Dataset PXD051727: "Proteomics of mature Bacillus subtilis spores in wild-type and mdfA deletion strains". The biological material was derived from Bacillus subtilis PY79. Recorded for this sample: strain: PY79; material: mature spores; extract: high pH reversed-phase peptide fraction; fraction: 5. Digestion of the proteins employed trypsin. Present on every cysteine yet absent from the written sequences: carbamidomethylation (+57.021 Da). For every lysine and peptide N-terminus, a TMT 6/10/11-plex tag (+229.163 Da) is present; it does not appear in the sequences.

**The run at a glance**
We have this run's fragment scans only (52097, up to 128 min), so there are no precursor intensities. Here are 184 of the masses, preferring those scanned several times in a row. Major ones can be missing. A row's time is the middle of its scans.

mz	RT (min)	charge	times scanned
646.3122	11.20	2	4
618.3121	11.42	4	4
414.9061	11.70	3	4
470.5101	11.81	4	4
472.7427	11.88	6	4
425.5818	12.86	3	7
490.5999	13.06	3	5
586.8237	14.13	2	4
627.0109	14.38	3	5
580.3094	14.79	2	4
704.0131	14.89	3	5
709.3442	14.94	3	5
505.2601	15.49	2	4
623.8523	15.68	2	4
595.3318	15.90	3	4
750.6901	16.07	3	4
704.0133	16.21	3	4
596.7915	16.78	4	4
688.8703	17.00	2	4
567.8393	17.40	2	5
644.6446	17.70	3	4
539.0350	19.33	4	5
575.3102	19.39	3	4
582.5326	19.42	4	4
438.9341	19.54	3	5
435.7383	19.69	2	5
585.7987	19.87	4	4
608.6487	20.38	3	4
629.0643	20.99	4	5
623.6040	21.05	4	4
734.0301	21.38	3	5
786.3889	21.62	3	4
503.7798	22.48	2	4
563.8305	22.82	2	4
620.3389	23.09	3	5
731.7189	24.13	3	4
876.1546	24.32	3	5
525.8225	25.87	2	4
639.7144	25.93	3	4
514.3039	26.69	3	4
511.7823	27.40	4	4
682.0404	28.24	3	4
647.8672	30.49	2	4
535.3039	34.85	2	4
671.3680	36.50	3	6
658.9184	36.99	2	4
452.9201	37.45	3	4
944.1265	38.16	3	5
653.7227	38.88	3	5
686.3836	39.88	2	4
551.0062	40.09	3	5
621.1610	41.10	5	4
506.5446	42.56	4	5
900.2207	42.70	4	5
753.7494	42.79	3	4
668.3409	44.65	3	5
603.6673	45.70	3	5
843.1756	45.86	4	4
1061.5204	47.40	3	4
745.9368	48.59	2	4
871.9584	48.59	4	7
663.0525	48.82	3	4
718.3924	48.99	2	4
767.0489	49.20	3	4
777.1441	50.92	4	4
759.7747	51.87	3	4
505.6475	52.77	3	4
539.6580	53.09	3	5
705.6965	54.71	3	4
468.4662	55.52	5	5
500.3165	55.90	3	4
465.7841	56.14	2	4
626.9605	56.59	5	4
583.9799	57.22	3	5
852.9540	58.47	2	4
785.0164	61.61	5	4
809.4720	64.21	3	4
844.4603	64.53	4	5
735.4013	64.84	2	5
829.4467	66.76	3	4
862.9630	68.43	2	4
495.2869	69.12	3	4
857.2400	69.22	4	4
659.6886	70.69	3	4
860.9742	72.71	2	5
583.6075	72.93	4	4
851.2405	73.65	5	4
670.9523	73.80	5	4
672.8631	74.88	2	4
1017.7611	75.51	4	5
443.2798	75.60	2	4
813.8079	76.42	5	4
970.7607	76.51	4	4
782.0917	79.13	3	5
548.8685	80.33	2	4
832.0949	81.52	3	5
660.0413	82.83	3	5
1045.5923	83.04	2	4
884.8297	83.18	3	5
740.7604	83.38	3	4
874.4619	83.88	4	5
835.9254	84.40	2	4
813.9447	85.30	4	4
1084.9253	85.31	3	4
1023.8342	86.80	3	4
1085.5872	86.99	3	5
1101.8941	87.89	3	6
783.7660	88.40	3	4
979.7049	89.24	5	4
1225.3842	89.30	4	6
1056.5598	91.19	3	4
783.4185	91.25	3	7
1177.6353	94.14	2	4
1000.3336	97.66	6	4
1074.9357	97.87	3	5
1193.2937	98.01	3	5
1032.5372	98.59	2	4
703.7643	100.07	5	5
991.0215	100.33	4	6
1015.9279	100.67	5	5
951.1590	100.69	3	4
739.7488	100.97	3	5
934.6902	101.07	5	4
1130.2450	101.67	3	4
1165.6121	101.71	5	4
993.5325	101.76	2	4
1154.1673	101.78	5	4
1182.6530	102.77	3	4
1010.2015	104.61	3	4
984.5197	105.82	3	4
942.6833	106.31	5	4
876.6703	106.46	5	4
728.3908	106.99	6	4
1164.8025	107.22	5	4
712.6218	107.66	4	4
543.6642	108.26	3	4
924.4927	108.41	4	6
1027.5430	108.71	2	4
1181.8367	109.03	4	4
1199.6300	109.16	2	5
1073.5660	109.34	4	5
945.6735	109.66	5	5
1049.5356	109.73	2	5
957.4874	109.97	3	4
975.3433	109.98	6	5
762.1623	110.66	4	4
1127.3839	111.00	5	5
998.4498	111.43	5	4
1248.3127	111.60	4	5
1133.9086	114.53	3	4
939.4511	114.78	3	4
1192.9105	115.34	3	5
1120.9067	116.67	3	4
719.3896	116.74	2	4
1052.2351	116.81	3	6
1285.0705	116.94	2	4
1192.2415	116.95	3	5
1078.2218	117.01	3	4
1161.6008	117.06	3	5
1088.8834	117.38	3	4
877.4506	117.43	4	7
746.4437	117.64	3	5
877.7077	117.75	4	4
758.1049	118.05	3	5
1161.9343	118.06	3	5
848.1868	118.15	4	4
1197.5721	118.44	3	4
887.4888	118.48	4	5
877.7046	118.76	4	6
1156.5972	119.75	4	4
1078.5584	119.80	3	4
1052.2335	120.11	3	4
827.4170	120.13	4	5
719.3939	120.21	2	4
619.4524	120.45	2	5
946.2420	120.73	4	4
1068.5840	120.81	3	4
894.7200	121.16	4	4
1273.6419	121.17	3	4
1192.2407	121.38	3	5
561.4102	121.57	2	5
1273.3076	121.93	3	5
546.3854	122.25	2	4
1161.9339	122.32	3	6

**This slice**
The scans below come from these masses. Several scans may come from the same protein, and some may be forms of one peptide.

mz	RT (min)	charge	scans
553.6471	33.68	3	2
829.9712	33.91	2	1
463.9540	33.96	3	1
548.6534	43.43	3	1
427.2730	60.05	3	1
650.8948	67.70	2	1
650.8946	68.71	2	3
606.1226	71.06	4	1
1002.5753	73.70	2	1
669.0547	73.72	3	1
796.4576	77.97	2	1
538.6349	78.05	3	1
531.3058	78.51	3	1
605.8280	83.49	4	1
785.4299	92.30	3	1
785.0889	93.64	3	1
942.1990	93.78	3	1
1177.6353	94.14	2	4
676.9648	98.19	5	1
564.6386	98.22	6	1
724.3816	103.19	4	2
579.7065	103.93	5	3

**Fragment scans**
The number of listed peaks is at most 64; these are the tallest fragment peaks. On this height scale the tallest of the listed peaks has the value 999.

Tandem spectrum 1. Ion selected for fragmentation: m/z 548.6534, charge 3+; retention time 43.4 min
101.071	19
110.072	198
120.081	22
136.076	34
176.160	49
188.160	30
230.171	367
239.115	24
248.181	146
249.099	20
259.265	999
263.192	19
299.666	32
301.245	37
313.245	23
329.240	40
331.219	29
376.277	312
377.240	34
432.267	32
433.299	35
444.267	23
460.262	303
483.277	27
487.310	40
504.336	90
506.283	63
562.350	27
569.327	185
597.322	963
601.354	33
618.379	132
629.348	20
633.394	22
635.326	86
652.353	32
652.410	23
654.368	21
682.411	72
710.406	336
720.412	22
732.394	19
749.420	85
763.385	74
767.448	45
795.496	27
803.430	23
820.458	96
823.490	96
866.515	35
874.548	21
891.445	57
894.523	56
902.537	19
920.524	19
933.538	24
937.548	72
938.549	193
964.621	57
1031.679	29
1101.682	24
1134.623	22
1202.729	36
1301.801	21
Top candidate: TEHLLAMNQK via the M+1 peak
P(correct): 99%
Could also be: nothing close
Explained peaks:
376.277: y1
504.336: y2
618.379: y3
749.420: y4
820.458: y5
933.538: y6
331.219: b1
460.262: b2
597.322: b3
710.406: b4
823.490: b5
894.523: b6
487.310: y2-NH3
601.354: y3-NH3
732.394: y4-NH3
803.430: y5-NH3
432.267: a2
569.327: a3
682.411: a4
795.496: a5
101.071: imm(Q)
110.072: imm(H)
230.171: intact tag

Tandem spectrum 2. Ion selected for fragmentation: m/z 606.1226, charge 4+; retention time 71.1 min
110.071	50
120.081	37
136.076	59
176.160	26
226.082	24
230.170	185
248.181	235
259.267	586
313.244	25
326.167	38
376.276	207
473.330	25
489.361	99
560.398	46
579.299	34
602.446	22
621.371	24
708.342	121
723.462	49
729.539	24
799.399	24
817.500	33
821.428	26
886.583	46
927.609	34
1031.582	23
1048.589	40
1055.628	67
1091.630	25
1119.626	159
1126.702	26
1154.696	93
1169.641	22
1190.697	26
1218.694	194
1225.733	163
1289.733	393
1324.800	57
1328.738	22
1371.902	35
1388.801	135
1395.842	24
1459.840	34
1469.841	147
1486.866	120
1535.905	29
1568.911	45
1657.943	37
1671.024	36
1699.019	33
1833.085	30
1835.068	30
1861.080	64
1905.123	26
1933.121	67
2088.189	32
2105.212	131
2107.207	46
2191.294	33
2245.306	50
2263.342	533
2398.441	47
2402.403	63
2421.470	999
Top candidate: KGIEISERDVIYAIK
P(correct): 99%
Could also be: nothing close
Explained peaks:
376.276: y1
489.361: y2
560.398: y3
723.462: y4
1535.905: y11
1835.068: y14
886.583: b4
1486.866: b9
1699.019: b11
621.371: b12+++
1933.121: b13
1469.841: b9-NH3
1568.911: b10-NH3
729.539: a3
1671.024: a11
1905.123: a13
2421.470: prec
136.076: imm(Y)
230.170: intact tag
Likely also present: EGYELQVSKPEVIIK [z=4] - b3 579.299, y3 602.446, b4 708.342, b5 821.428, y6 927.609, y8 1371.902

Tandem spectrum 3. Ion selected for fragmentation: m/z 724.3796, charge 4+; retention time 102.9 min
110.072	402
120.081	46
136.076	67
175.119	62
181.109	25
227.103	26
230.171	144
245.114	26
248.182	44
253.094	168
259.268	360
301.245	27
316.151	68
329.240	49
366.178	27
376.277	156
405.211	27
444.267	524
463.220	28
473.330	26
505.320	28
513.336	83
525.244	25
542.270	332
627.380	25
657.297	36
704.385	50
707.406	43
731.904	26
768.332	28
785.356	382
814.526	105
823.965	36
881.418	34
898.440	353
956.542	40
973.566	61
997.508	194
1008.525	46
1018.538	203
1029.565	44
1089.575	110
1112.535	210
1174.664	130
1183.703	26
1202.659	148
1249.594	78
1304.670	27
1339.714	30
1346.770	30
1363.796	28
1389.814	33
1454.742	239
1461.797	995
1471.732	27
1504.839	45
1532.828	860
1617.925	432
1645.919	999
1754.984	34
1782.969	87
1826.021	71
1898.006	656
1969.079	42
Top candidate: VDPYLRPLYDALHDVLGADHTER
P(correct): 99%
Could also be: nothing close
Explained peaks:
175.119: y1
405.211: y3
542.270: y4
657.297: y5
785.356: y7
898.440: y8
997.508: y9
1112.535: y10
1249.594: y11
329.240: b1
444.267: b2
704.385: b4
973.566: b6
1183.703: b8
1346.770: b9
1461.797: b10
1532.828: b11
1645.919: b12
1782.969: b13
1898.006: b14
525.244: y4-NH3
768.332: y7-NH3
881.418: y8-NH3
956.542: b6-NH3
301.245: a1
1504.839: a11
1617.925: a12
1754.984: a13
253.094: int. HD
366.178: int. LHD
463.220: int. LYDA
110.072: imm(H)
136.076: imm(Y)
230.171: intact tag

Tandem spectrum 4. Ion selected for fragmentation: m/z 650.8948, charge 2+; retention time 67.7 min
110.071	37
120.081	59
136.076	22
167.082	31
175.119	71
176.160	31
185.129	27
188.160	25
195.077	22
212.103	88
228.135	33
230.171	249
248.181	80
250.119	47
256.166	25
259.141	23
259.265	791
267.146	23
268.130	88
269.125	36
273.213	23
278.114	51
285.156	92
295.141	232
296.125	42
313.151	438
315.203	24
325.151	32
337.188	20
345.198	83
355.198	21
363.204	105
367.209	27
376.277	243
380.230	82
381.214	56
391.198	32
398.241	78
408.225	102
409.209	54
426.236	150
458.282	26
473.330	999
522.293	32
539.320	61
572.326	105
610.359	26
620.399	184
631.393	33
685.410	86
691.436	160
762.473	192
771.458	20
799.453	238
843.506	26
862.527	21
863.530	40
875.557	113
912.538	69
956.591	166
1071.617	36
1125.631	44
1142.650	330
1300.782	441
Top candidate: DLNLNIITR
P(correct): 90%
Could also be: nothing close
Explained peaks:
175.119: y1
843.506: y7
956.591: y8
345.198: b1
458.282: b2
572.326: b3
685.410: b4
799.453: b5
912.538: b6
259.141: y2-NH3
771.458: a5
1300.782: prec
230.171: intact tag

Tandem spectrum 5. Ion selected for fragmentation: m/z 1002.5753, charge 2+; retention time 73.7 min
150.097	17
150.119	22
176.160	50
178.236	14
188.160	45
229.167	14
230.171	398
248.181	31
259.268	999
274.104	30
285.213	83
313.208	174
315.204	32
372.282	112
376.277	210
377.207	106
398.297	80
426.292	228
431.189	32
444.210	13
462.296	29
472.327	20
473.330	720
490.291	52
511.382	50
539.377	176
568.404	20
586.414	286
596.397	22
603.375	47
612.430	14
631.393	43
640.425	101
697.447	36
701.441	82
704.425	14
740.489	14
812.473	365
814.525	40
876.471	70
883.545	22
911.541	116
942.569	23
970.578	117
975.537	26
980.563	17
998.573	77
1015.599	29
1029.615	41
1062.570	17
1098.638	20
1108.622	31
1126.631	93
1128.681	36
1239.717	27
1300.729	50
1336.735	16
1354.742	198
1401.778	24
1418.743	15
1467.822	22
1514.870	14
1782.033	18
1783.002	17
Top candidate: M[+15.9949]IITGDVSQIDLPK
P(correct): 99%
Could also be: nothing close
Explained peaks:
376.277: y1
473.330: y2
586.414: y3
701.441: y4
814.525: y5
1029.615: y7
1128.681: y8
1300.729: y10
1401.778: y11
1514.870: y12
377.207: b1
490.291: b2
603.375: b3
704.425: b4
876.471: b6
975.537: b7
1062.570: b8
1418.743: b11
568.404: y3-H2O
426.292: b2-CH4SO
539.377: b3-CH4SO
640.425: b4-CH4SO
697.447: b5-CH4SO
812.473: b6-CH4SO
911.541: b7-CH4SO
998.573: b8-CH4SO
1126.631: b9-CH4SO
1239.717: b10-CH4SO
1354.742: b11-CH4SO
1467.822: b12-CH4SO
462.296: a2
970.578: prec-CH4SO++
274.104: int. TGD
444.210: int. SQID
230.171: intact tag

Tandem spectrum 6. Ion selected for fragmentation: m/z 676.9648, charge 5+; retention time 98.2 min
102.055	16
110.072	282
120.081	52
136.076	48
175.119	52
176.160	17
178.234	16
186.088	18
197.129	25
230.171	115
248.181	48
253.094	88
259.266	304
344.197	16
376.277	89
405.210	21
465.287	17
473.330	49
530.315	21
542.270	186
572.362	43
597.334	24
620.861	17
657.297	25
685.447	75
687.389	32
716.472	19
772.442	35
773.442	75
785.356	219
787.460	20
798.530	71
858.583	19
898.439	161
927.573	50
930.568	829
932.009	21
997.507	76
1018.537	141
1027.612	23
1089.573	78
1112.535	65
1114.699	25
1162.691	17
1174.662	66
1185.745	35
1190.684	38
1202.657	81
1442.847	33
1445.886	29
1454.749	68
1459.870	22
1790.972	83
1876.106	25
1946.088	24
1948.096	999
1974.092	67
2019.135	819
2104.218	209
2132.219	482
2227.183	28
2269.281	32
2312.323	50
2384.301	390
Relative to scan 3, this peptide measures about 486.30 Da heavier. Shared peaks include that scan's y1, y3, y4, y5, y7, y8, y9 and y10. Shifted by that mass: scan 3's b2 to 930.568 (b4 here), b4 to 1190.684 (b6 here), b6 to 1459.870 (b8 here), b10 to 1948.096 (b12 here), b11 to 2019.135 (b13 here).
Top candidate: EKVDPYLRPLYDALHDVLGADHTER
P(correct): 99%
Could also be: nothing close
Explained peaks:
175.119: y1
405.210: y3
542.270: y4
657.297: y5
785.356: y7
898.439: y8
997.507: y9
1112.535: y10
716.472: b2
930.568: b4
1027.612: b5
1190.684: b6
1459.870: b8
1948.096: b12
2019.135: b13
2132.219: b14
2269.281: b15
2384.301: b16
1442.847: b8-NH3
1162.691: a6
2104.218: a14
253.094: int. HD
572.362: int. KVD
102.055: imm(E)
110.072: imm(H)
136.076: imm(Y)
230.171: intact tag

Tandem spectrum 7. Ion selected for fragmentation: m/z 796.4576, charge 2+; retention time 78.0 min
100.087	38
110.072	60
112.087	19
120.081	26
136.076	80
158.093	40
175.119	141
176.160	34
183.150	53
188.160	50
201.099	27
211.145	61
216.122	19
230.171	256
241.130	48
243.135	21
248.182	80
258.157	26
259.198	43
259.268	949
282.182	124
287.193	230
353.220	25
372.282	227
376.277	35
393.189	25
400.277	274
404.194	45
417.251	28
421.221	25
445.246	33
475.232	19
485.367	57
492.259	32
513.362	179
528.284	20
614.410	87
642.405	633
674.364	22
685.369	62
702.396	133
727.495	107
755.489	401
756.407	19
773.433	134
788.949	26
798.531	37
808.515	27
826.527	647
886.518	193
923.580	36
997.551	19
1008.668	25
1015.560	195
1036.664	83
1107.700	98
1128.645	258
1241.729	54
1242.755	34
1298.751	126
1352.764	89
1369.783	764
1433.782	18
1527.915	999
Top candidate: GIIEIAPLAYM[+15.9949]R
P(correct): 99%
Could also be: nothing close
Explained peaks:
175.119: y1
287.193: b1
400.277: b2
513.362: b3
642.405: b4
755.489: b5
826.527: b6
923.580: b7
1036.664: b8
1107.700: b9
158.093: y1-NH3
258.157: y2-CH4SO
421.221: y3-CH4SO
492.259: y4-CH4SO
702.396: y6-CH4SO
773.433: y7-CH4SO
886.518: y8-CH4SO
1015.560: y9-CH4SO
1128.645: y10-CH4SO
1241.729: y11-CH4SO
808.515: b6-H2O
259.198: a1
372.282: a2
485.367: a3
614.410: a4
727.495: a5
798.531: a6
1008.668: a8
282.182: int. IAP
353.220: int. APLA
445.246: int. PLAY
112.087: imm(R-NH3)
136.076: imm(Y)
230.171: intact tag

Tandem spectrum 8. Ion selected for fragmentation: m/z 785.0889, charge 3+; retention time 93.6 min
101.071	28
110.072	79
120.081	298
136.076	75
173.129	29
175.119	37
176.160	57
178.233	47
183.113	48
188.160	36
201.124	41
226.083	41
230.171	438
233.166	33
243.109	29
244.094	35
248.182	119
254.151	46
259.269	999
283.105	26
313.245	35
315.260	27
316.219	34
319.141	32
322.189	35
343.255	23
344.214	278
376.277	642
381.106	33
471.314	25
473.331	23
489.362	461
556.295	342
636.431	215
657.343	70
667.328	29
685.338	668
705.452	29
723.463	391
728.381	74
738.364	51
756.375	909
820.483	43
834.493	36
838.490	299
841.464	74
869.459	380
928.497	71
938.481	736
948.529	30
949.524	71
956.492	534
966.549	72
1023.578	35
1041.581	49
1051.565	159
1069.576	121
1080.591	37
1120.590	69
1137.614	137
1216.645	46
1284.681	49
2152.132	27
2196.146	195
Top candidate: NPDEALSLFGNQDSFLK
P(correct): 99%
Could also be: nothing close
Explained peaks:
376.277: y1
489.362: y2
636.431: y3
723.463: y4
838.490: y5
966.549: y6
1080.591: y7
1137.614: y8
1284.681: y9
344.214: b1
556.295: b3
685.338: b4
756.375: b5
869.459: b6
956.492: b7
1069.576: b8
1216.645: b9
705.452: y4-H2O
820.483: y5-H2O
949.524: y6-NH3
1120.590: y8-NH3
667.328: b4-H2O
738.364: b5-H2O
938.481: b7-H2O
1051.565: b8-H2O
316.219: a1
657.343: a4
728.381: a5
841.464: a6
928.497: a7
1041.581: a8
173.129: int. LS-CO
183.113: int. LS-H2O
201.124: int. LS
243.109: int. NQ
244.094: int. QD
319.141: int. FGN
101.071: imm(Q)
120.081: imm(F)
230.171: intact tag

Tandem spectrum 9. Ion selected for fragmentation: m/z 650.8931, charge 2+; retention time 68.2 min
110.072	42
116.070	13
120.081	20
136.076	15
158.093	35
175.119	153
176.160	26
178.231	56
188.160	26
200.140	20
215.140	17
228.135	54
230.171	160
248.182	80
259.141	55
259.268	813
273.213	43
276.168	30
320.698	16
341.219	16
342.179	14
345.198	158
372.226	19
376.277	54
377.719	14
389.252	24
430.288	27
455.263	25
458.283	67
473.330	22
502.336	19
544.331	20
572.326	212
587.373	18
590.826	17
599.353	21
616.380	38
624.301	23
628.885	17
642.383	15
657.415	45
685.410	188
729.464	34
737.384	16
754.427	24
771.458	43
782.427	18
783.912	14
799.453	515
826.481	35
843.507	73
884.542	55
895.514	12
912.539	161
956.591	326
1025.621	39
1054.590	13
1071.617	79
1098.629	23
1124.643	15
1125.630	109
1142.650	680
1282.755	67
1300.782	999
The same precursor as scan 4. Shared peaks include that scan's b2, b3, b4, b5, b6, y1, y7 and y8.
Top candidate: DLNLNIITR
P(correct): 99%
Could also be: nothing close
Explained peaks:
175.119: y1
276.168: y2
389.252: y3
502.336: y4
616.380: y5
729.464: y6
843.507: y7
956.591: y8
345.198: b1
458.283: b2
572.326: b3
685.410: b4
799.453: b5
912.539: b6
1025.621: b7
158.093: y1-NH3
259.141: y2-NH3
372.226: y3-NH3
599.353: y5-NH3
826.481: y7-NH3
782.427: b5-NH3
895.514: b6-NH3
430.288: a2
544.331: a3
657.415: a4
771.458: a5
884.542: a6
642.383: prec-NH3++
1300.782: prec
341.219: int. LNL
342.179: int. NLN
455.263: int. LNLN
230.171: intact tag

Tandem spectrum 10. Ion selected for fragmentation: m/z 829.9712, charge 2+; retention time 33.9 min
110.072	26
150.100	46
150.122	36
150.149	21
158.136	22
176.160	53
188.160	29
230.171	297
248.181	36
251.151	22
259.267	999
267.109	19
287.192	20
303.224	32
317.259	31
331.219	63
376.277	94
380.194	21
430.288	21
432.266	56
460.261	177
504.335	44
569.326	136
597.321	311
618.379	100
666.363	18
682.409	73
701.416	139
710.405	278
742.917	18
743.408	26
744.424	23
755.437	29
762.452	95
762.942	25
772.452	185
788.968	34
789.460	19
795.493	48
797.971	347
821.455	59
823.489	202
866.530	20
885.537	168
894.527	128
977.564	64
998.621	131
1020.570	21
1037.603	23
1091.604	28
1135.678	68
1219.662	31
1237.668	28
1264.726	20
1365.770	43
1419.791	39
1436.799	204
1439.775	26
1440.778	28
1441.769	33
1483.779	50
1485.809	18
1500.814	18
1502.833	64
Top candidate: TEHLLAM[+15.9949]NQK
P(correct): 99%
Could also be: nothing close
Explained peaks:
376.277: y1
504.335: y2
618.379: y3
331.219: b1
460.261: b2
597.321: b3
710.405: b4
823.489: b5
894.527: b6
701.416: y4-CH4SO
772.452: y5-CH4SO
885.537: y6-CH4SO
998.621: y7-CH4SO
1135.678: y8-CH4SO
1264.726: y9-CH4SO
977.564: b7-CH4SO
1091.604: b8-CH4SO
1219.662: b9-CH4SO
303.224: a1
432.266: a2
569.326: a3
682.409: a4
795.493: a5
866.530: a6
797.971: prec-CH4SO++
821.455: prec-NH3++
380.194: int. EHL
110.072: imm(H)
230.171: intact tag

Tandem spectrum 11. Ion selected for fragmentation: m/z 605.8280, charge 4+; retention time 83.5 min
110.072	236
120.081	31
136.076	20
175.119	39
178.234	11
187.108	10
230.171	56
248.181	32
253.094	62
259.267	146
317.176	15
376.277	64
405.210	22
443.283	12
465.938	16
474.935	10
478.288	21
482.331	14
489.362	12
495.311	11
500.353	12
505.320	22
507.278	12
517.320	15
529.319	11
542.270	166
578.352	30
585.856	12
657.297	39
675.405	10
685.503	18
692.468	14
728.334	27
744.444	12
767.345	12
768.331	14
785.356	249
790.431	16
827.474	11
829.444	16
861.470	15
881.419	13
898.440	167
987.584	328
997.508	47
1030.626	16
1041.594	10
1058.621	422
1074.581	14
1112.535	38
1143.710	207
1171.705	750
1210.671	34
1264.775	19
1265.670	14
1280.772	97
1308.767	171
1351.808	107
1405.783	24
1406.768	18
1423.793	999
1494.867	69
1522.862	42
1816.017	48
Against scan 3, the neutral mass is about 474.21 Da lighter. Recurring here: scan 3's y1, y3, y4, y5, y7, y8, y9 and y10. Shifted by that mass: that scan's b10 to 987.584 (b6 here), b11 to 1058.621 (b7 here), b12 to 1171.705 (b8 here), b13 to 1308.767 (b9 here), b14 to 1423.793 (b10 here).
Top candidate: LRPLYDALHDVLGADHTER
P(correct): 99%
Could also be: nothing close
Explained peaks:
175.119: y1
405.210: y3
542.270: y4
657.297: y5
728.334: y6
785.356: y7
898.440: y8
997.508: y9
1112.535: y10
987.584: b6
1058.621: b7
1171.705: b8
1308.767: b9
1423.793: b10
1522.862: b11
767.345: y7-H2O
768.331: y7-NH3
881.419: y8-NH3
482.331: b2-NH3
692.468: b4-NH3
1041.594: b7-NH3
1405.783: b10-H2O
1406.768: b10-NH3
1030.626: a7
1143.710: a8
1280.772: a9
1494.867: a11
253.094: int. HD
110.072: imm(H)
136.076: imm(Y)
230.171: intact tag

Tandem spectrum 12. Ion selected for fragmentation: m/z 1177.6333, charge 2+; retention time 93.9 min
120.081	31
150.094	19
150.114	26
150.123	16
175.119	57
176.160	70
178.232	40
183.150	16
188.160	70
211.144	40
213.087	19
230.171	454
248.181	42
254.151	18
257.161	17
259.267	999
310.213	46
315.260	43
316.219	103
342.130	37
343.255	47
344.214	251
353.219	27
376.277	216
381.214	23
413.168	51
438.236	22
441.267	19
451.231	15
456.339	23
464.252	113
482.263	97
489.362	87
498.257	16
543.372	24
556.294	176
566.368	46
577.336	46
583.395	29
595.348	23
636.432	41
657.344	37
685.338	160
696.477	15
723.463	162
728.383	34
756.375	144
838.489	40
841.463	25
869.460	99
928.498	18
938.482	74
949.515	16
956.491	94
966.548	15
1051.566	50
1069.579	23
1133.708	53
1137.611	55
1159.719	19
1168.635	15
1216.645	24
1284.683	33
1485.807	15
Top candidate: NPDEALSLFGNQDSFLK via the M+1 peak
P(correct): 99%
Could also be: nothing close
Explained peaks:
376.277: y1
489.362: y2
636.432: y3
723.463: y4
838.489: y5
966.548: y6
1137.611: y8
1284.683: y9
344.214: b1
441.267: b2
556.294: b3
685.338: b4
756.375: b5
869.460: b6
956.491: b7
1069.579: b8
1216.645: b9
949.515: y6-NH3
938.482: b7-H2O
1051.566: b8-H2O
316.219: a1
657.344: a4
728.383: a5
841.463: a6
928.498: a7
213.087: int. PD
342.130: int. PDE
413.168: int. PDEA
120.081: imm(F)
230.171: intact tag

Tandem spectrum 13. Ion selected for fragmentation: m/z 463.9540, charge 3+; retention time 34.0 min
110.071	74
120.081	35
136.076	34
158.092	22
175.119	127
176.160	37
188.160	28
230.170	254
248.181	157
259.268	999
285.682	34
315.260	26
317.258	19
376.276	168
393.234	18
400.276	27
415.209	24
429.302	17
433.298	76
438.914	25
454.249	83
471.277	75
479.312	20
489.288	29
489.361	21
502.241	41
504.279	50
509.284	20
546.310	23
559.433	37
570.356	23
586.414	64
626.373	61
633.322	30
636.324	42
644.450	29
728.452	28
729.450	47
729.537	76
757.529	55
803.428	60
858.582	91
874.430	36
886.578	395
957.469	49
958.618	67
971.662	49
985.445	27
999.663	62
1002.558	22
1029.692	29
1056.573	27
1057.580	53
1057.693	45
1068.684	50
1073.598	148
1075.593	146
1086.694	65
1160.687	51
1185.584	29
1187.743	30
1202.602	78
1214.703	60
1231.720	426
Relative to scan 2, the neutral mass is about 1031.62 Da lighter. Recurring here: that scan's b4. Shifted by that mass: scan 2's y11 to 504.279 (y4 here), y14 to 803.428 (y7 here).
Top candidate: KGIEISER
P(correct): 99%
Could also be: nothing close
Explained peaks:
175.119: y1
504.279: y4
633.322: y5
803.428: y7
644.450: b2
757.529: b3
886.578: b4
999.663: b5
1086.694: b6
158.092: y1-NH3
1068.684: b6-H2O
559.433: a1
729.537: a3
858.582: a4
971.662: a5
230.170: intact tag

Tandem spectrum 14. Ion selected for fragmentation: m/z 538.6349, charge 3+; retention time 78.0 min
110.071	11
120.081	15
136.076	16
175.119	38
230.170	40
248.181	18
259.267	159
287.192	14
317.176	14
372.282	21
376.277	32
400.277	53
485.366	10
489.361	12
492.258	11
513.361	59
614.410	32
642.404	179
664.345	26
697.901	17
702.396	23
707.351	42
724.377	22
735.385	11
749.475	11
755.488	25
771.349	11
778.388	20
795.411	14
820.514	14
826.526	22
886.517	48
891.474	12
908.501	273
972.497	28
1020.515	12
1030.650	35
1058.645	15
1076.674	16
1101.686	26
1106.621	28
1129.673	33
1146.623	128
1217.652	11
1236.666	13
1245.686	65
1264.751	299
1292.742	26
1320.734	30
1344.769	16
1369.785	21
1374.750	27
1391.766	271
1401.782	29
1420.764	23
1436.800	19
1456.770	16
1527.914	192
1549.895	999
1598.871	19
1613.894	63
Top candidate: not identified

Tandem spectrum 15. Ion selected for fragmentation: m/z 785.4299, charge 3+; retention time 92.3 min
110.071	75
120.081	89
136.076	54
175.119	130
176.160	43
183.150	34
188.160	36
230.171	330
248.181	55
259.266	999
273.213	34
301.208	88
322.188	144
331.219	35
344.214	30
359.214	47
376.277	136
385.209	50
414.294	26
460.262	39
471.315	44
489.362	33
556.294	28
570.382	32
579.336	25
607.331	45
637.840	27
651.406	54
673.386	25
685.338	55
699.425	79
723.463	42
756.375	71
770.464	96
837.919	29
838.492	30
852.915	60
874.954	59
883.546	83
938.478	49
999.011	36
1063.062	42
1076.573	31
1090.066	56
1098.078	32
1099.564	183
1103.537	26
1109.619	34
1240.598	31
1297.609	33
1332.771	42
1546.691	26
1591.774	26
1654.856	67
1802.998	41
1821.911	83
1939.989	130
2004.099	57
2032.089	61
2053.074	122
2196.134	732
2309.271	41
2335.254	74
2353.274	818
Top candidate: NPDEALSLFGNQDSFLK via the M+1 peak
P(correct): 80%
Could also be: nothing close
Explained peaks:
376.277: y1
489.362: y2
723.463: y4
838.492: y5
344.214: b1
556.294: b3
685.338: b4
756.375: b5
938.478: b7-H2O
120.081: imm(F)
230.171: intact tag

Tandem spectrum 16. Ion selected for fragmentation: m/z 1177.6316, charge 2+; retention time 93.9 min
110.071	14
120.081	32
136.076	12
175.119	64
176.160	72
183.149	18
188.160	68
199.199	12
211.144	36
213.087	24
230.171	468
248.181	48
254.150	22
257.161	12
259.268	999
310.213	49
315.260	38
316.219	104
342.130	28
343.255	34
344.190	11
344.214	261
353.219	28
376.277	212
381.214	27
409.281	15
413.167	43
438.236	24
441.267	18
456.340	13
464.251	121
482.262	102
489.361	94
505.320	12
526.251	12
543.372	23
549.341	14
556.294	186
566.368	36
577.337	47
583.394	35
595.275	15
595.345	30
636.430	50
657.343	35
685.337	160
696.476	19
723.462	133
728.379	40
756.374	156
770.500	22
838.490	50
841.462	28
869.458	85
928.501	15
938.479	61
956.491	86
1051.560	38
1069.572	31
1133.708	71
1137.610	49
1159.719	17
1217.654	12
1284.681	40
Top candidate: NPDEALSLFGNQDSFLK via the M+1 peak
P(correct): 99%
Could also be: nothing close
Explained peaks:
376.277: y1
489.361: y2
636.430: y3
723.462: y4
838.490: y5
1137.610: y8
1284.681: y9
344.214: b1
441.267: b2
556.294: b3
685.337: b4
756.374: b5
869.458: b6
956.491: b7
1069.572: b8
938.479: b7-H2O
1051.560: b8-H2O
316.219: a1
657.343: a4
728.379: a5
841.462: a6
928.501: a7
342.130: int. PDE
413.167: int. PDEA
526.251: int. PDEAL
120.081: imm(F)
230.171: intact tag

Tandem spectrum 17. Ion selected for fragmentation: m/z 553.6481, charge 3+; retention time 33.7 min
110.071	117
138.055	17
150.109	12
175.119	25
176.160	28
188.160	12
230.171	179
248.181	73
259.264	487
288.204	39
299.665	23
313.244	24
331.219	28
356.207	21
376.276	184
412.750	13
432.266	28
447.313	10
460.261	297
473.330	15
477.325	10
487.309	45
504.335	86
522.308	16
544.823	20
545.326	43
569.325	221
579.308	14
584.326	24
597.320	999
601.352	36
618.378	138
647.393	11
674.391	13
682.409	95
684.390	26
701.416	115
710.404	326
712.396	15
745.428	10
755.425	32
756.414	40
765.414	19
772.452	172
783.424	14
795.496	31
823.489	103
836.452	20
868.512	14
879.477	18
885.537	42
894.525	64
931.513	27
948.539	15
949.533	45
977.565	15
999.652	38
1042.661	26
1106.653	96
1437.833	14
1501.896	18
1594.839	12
The same neutral mass as scan 10, at another charge and at about the same time. The peaks in common include that scan's b2, b3, b4, b5, b6, y1, y2 and y3.
Top candidate: TEHLLAM[+15.9949]NQK
P(correct): 99%
Could also be: nothing close
Explained peaks:
376.276: y1
504.335: y2
618.378: y3
765.414: y4
836.452: y5
949.533: y6
331.219: b1
460.261: b2
597.320: b3
710.404: b4
823.489: b5
894.525: b6
487.309: y2-NH3
601.352: y3-NH3
701.416: y4-CH4SO
772.452: y5-CH4SO
885.537: y6-CH4SO
579.308: b3-H2O
977.565: b7-CH4SO
432.266: a2
569.325: a3
682.409: a4
795.496: a5
110.071: imm(H)
230.171: intact tag

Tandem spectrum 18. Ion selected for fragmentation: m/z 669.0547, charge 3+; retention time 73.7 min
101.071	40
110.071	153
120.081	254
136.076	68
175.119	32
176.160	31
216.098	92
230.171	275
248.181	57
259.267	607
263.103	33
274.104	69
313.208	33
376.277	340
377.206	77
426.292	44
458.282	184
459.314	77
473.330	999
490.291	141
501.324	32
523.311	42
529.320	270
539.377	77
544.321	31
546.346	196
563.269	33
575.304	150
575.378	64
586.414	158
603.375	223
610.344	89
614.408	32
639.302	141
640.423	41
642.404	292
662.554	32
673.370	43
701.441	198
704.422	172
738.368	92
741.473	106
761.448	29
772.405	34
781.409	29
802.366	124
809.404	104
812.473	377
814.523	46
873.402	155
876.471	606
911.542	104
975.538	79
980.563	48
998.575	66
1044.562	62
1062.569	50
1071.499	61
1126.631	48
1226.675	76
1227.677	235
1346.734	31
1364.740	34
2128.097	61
Top candidate: M[+15.9949]IITGDVSQIDLPK via the M+1 peak
P(correct): 99%
Could also be: nothing close
Explained peaks:
376.277: y1
473.330: y2
586.414: y3
701.441: y4
814.523: y5
377.206: b1
490.291: b2
603.375: b3
704.422: b4
761.448: b5
876.471: b6
975.538: b7
1062.569: b8
1226.675: y9-NH3
426.292: b2-CH4SO
539.377: b3-CH4SO
640.423: b4-CH4SO
812.473: b6-CH4SO
911.542: b7-CH4SO
998.575: b8-CH4SO
1044.562: b8-H2O
1126.631: b9-CH4SO
575.378: a3
274.104: int. TGD
101.071: imm(Q)
230.171: intact tag
1227.677: y9-NH3 isotope

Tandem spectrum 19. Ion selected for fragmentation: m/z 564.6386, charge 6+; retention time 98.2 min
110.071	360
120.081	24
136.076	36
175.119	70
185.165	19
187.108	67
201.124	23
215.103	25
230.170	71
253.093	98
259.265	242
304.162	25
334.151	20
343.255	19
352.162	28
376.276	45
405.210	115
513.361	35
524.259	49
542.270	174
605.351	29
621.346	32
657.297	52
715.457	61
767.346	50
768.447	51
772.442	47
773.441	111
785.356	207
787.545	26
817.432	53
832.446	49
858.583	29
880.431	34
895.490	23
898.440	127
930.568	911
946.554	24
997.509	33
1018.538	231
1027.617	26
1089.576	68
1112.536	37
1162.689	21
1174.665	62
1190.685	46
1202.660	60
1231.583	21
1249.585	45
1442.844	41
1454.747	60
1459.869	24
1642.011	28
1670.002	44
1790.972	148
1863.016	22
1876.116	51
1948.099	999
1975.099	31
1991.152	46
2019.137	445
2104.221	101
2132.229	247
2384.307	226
Top candidate: EKVDPYLRPLYDALHDVLGADHTER via the M+2 peak
P(correct): 99%
Could also be: nothing close
Explained peaks:
175.119: y1
304.162: y2
405.210: y3
542.270: y4
657.297: y5
785.356: y7
898.440: y8
997.509: y9
1112.536: y10
1249.585: y11
930.568: b4
1027.617: b5
1190.685: b6
1459.869: b8
1670.002: b10
1948.099: b12
2019.137: b13
2132.229: b14
2384.307: b16
524.259: y4-H2O
767.346: y7-H2O
880.431: y8-H2O
1231.583: y11-H2O
1442.844: b8-NH3
787.545: a3
1162.689: a6
1642.011: a10
1991.152: a13
2104.221: a14
187.108: int. VD-CO
215.103: int. VD
253.093: int. HD
352.162: int. HDV
110.071: imm(H)
136.076: imm(Y)
230.170: intact tag

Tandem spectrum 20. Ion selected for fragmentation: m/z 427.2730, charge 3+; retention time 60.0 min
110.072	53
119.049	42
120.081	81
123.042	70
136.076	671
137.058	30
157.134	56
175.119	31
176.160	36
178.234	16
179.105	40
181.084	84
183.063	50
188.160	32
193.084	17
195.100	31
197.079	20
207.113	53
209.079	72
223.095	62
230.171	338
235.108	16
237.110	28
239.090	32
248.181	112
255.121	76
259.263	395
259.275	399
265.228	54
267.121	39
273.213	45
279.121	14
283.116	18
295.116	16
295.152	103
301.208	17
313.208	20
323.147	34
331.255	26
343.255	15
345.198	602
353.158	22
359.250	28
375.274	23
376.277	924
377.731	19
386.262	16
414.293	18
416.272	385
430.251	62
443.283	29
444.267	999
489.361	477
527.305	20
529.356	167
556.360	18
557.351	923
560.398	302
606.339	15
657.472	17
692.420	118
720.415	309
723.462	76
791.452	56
Compared with scan 2, the neutral mass is about 1141.66 Da lighter. The peaks in common include scan 2's y1, y2, y3 and y4. Shifted by that mass: that scan's b9 to 345.198 (b1 here), b11 to 557.351 (b3 here), b13 to 791.452 (b5 here).
Top candidate: DVIYAIK
P(correct): 99%
Could also be: nothing close
Explained peaks:
376.277: y1
489.361: y2
560.398: y3
723.462: y4
345.198: b1
444.267: b2
557.351: b3
720.415: b4
791.452: b5
359.250: y1-NH3
416.272: a2
529.356: a3
692.420: a4
207.113: int. YA-CO
235.108: int. YA
136.076: imm(Y)
230.171: intact tag

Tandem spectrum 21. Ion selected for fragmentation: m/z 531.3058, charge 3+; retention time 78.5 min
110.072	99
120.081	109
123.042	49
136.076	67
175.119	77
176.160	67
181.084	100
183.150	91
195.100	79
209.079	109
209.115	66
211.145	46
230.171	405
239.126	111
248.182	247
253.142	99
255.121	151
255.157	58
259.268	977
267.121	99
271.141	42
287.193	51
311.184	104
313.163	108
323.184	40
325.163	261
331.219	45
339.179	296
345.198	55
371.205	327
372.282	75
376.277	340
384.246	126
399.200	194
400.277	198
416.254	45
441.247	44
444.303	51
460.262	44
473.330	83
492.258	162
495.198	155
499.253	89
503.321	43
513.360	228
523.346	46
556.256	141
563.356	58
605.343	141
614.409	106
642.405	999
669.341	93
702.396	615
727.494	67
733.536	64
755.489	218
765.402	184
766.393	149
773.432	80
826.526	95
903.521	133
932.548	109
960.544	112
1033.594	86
The same neutral mass as scan 7, at another charge. Shared peaks include scan 7's b1, b2, b3, b4, b5, b6 and y1.
Top candidate: GIIEIAPLAYM[+15.9949]R
P(correct): 99%
Could also be: nothing close
Explained peaks:
175.119: y1
556.256: y4
669.341: y5
766.393: y6
287.193: b1
400.277: b2
513.360: b3
642.405: b4
755.489: b5
826.526: b6
492.258: y4-CH4SO
605.343: y5-CH4SO
702.396: y6-CH4SO
773.432: y7-CH4SO
372.282: a2
614.409: a4
727.494: a5
136.076: imm(Y)
230.171: intact tag

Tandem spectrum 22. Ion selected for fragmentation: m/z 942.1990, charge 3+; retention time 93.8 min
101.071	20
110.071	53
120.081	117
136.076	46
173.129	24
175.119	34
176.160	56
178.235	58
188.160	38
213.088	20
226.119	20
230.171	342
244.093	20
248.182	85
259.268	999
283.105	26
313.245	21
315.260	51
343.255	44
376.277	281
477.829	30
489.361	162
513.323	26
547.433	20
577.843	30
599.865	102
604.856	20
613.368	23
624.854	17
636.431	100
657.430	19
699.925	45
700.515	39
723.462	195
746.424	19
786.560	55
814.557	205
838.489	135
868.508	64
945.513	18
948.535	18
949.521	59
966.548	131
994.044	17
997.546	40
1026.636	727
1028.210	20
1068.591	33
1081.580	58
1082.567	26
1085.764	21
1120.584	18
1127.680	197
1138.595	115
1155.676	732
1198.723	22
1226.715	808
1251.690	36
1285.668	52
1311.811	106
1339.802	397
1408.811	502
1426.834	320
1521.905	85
Compared with scan 8, the neutral mass is about 471.33 Da heavier. The peaks in common include scan 8's y1, y2, y3, y4, y5 and y6.
Top candidate: LKNPDEALSLFGN[+0.9840]QDSFLK
P(correct): 99%
Could also be: nothing close
Explained peaks:
376.277: y1
489.361: y2
636.431: y3
723.462: y4
838.489: y5
966.548: y6
1081.580: y7
1138.595: y8
1285.668: y9
343.255: b1
700.515: b2
814.557: b3
1026.636: b5
1155.676: b6
1226.715: b7
1339.802: b8
1426.834: b9
994.044: b14++
948.535: y6-H2O
949.521: y6-NH3
1120.584: y8-H2O
604.856: b7-H2O++
1408.811: b9-H2O
1521.905: b10-H2O
315.260: a1
786.560: a3
1127.680: a6
1198.723: a7
1311.811: a8
213.088: int. PD
244.093: int. N[+0.9840]Q
101.071: imm(Q)
120.081: imm(F)
230.171: intact tag

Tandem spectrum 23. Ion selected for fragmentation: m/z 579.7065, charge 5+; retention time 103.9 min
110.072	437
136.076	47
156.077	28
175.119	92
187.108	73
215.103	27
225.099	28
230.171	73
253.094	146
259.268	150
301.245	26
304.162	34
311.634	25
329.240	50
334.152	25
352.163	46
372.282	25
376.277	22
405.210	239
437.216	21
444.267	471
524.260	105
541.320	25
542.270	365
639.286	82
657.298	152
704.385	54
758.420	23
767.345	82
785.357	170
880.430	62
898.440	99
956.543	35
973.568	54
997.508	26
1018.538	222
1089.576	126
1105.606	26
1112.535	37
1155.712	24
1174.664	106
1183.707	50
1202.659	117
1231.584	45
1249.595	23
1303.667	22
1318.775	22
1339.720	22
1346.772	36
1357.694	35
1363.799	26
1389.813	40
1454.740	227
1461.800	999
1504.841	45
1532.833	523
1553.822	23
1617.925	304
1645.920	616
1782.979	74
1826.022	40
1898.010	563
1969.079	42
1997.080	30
The same neutral mass as scan 3, at another charge. Shared peaks include scan 3's y3, y4, y5, y7, y8, y9, y10 and y11.
Top candidate: VDPYLRPLYDALHDVLGADHTER
P(correct): 99%
Could also be: nothing close
Explained peaks:
175.119: y1
304.162: y2
405.210: y3
542.270: y4
657.298: y5
785.357: y7
898.440: y8
997.508: y9
1112.535: y10
1249.595: y11
329.240: b1
444.267: b2
541.320: b3
704.385: b4
973.568: b6
1183.707: b8
1346.772: b9
1461.800: b10
1532.833: b11
1645.920: b12
1782.979: b13
1898.010: b14
1997.080: b15
524.260: y4-H2O
639.286: y5-H2O
767.345: y7-H2O
880.430: y8-H2O
1231.584: y11-H2O
956.543: b6-NH3
301.245: a1
1155.712: a8
1318.775: a9
1504.841: a11
1617.925: a12
1969.079: a15
187.108: int. DV-CO
215.103: int. DV
225.099: int. HD-CO
253.094: int. HD
352.163: int. HDV
437.216: int. DALH
110.072: imm(H)
136.076: imm(Y)
230.171: intact tag

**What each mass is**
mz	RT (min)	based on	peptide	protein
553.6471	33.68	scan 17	TEHLLAM[+15.9949]NQK	phoH
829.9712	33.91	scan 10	TEHLLAM[+15.9949]NQK	phoH
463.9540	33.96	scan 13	KGIEISER	phoH
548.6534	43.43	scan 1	TEHLLAMNQK via the M+1 peak	phoH
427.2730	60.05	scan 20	DVIYAIK	phoH
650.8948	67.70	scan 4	DLNLNIITR	phoH
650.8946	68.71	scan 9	DLNLNIITR	phoH
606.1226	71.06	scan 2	KGIEISERDVIYAIK	phoH
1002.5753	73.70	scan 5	M[+15.9949]IITGDVSQIDLPK	phoH
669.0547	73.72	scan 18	M[+15.9949]IITGDVSQIDLPK via the M+1 peak	phoH
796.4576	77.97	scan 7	GIIEIAPLAYM[+15.9949]R	phoH
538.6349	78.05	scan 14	unknown	-
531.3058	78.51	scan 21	GIIEIAPLAYM[+15.9949]R	phoH
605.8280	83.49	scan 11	LRPLYDALHDVLGADHTER	phoH
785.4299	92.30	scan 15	NPDEALSLFGNQDSFLK via the M+1 peak (uncertain)	phoH, if the peptide is right
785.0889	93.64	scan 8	NPDEALSLFGNQDSFLK	phoH
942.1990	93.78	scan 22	LKNPDEALSLFGN[+0.9840]QDSFLK	phoH
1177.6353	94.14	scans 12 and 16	NPDEALSLFGNQDSFLK via the M+1 peak	phoH
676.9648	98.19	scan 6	EKVDPYLRPLYDALHDVLGADHTER	phoH
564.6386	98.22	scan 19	EKVDPYLRPLYDALHDVLGADHTER via the M+2 peak	phoH
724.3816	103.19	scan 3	VDPYLRPLYDALHDVLGADHTER	phoH
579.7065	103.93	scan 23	VDPYLRPLYDALHDVLGADHTER	phoH

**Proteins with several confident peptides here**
- Scans 1, 2, 3, 4, 5, 6, 7, 8, 9, 10, 11, 12, 13, 16, 17, 18, 19, 20, 21, 22 and 23: 12 peptides of PhoH-like protein (phoH, P46343). These scans cover residues 2-30, 35-43, 72-86, 185-209, 214-225 and 260-273 of its 319 residues. Scan 15 may belong here too.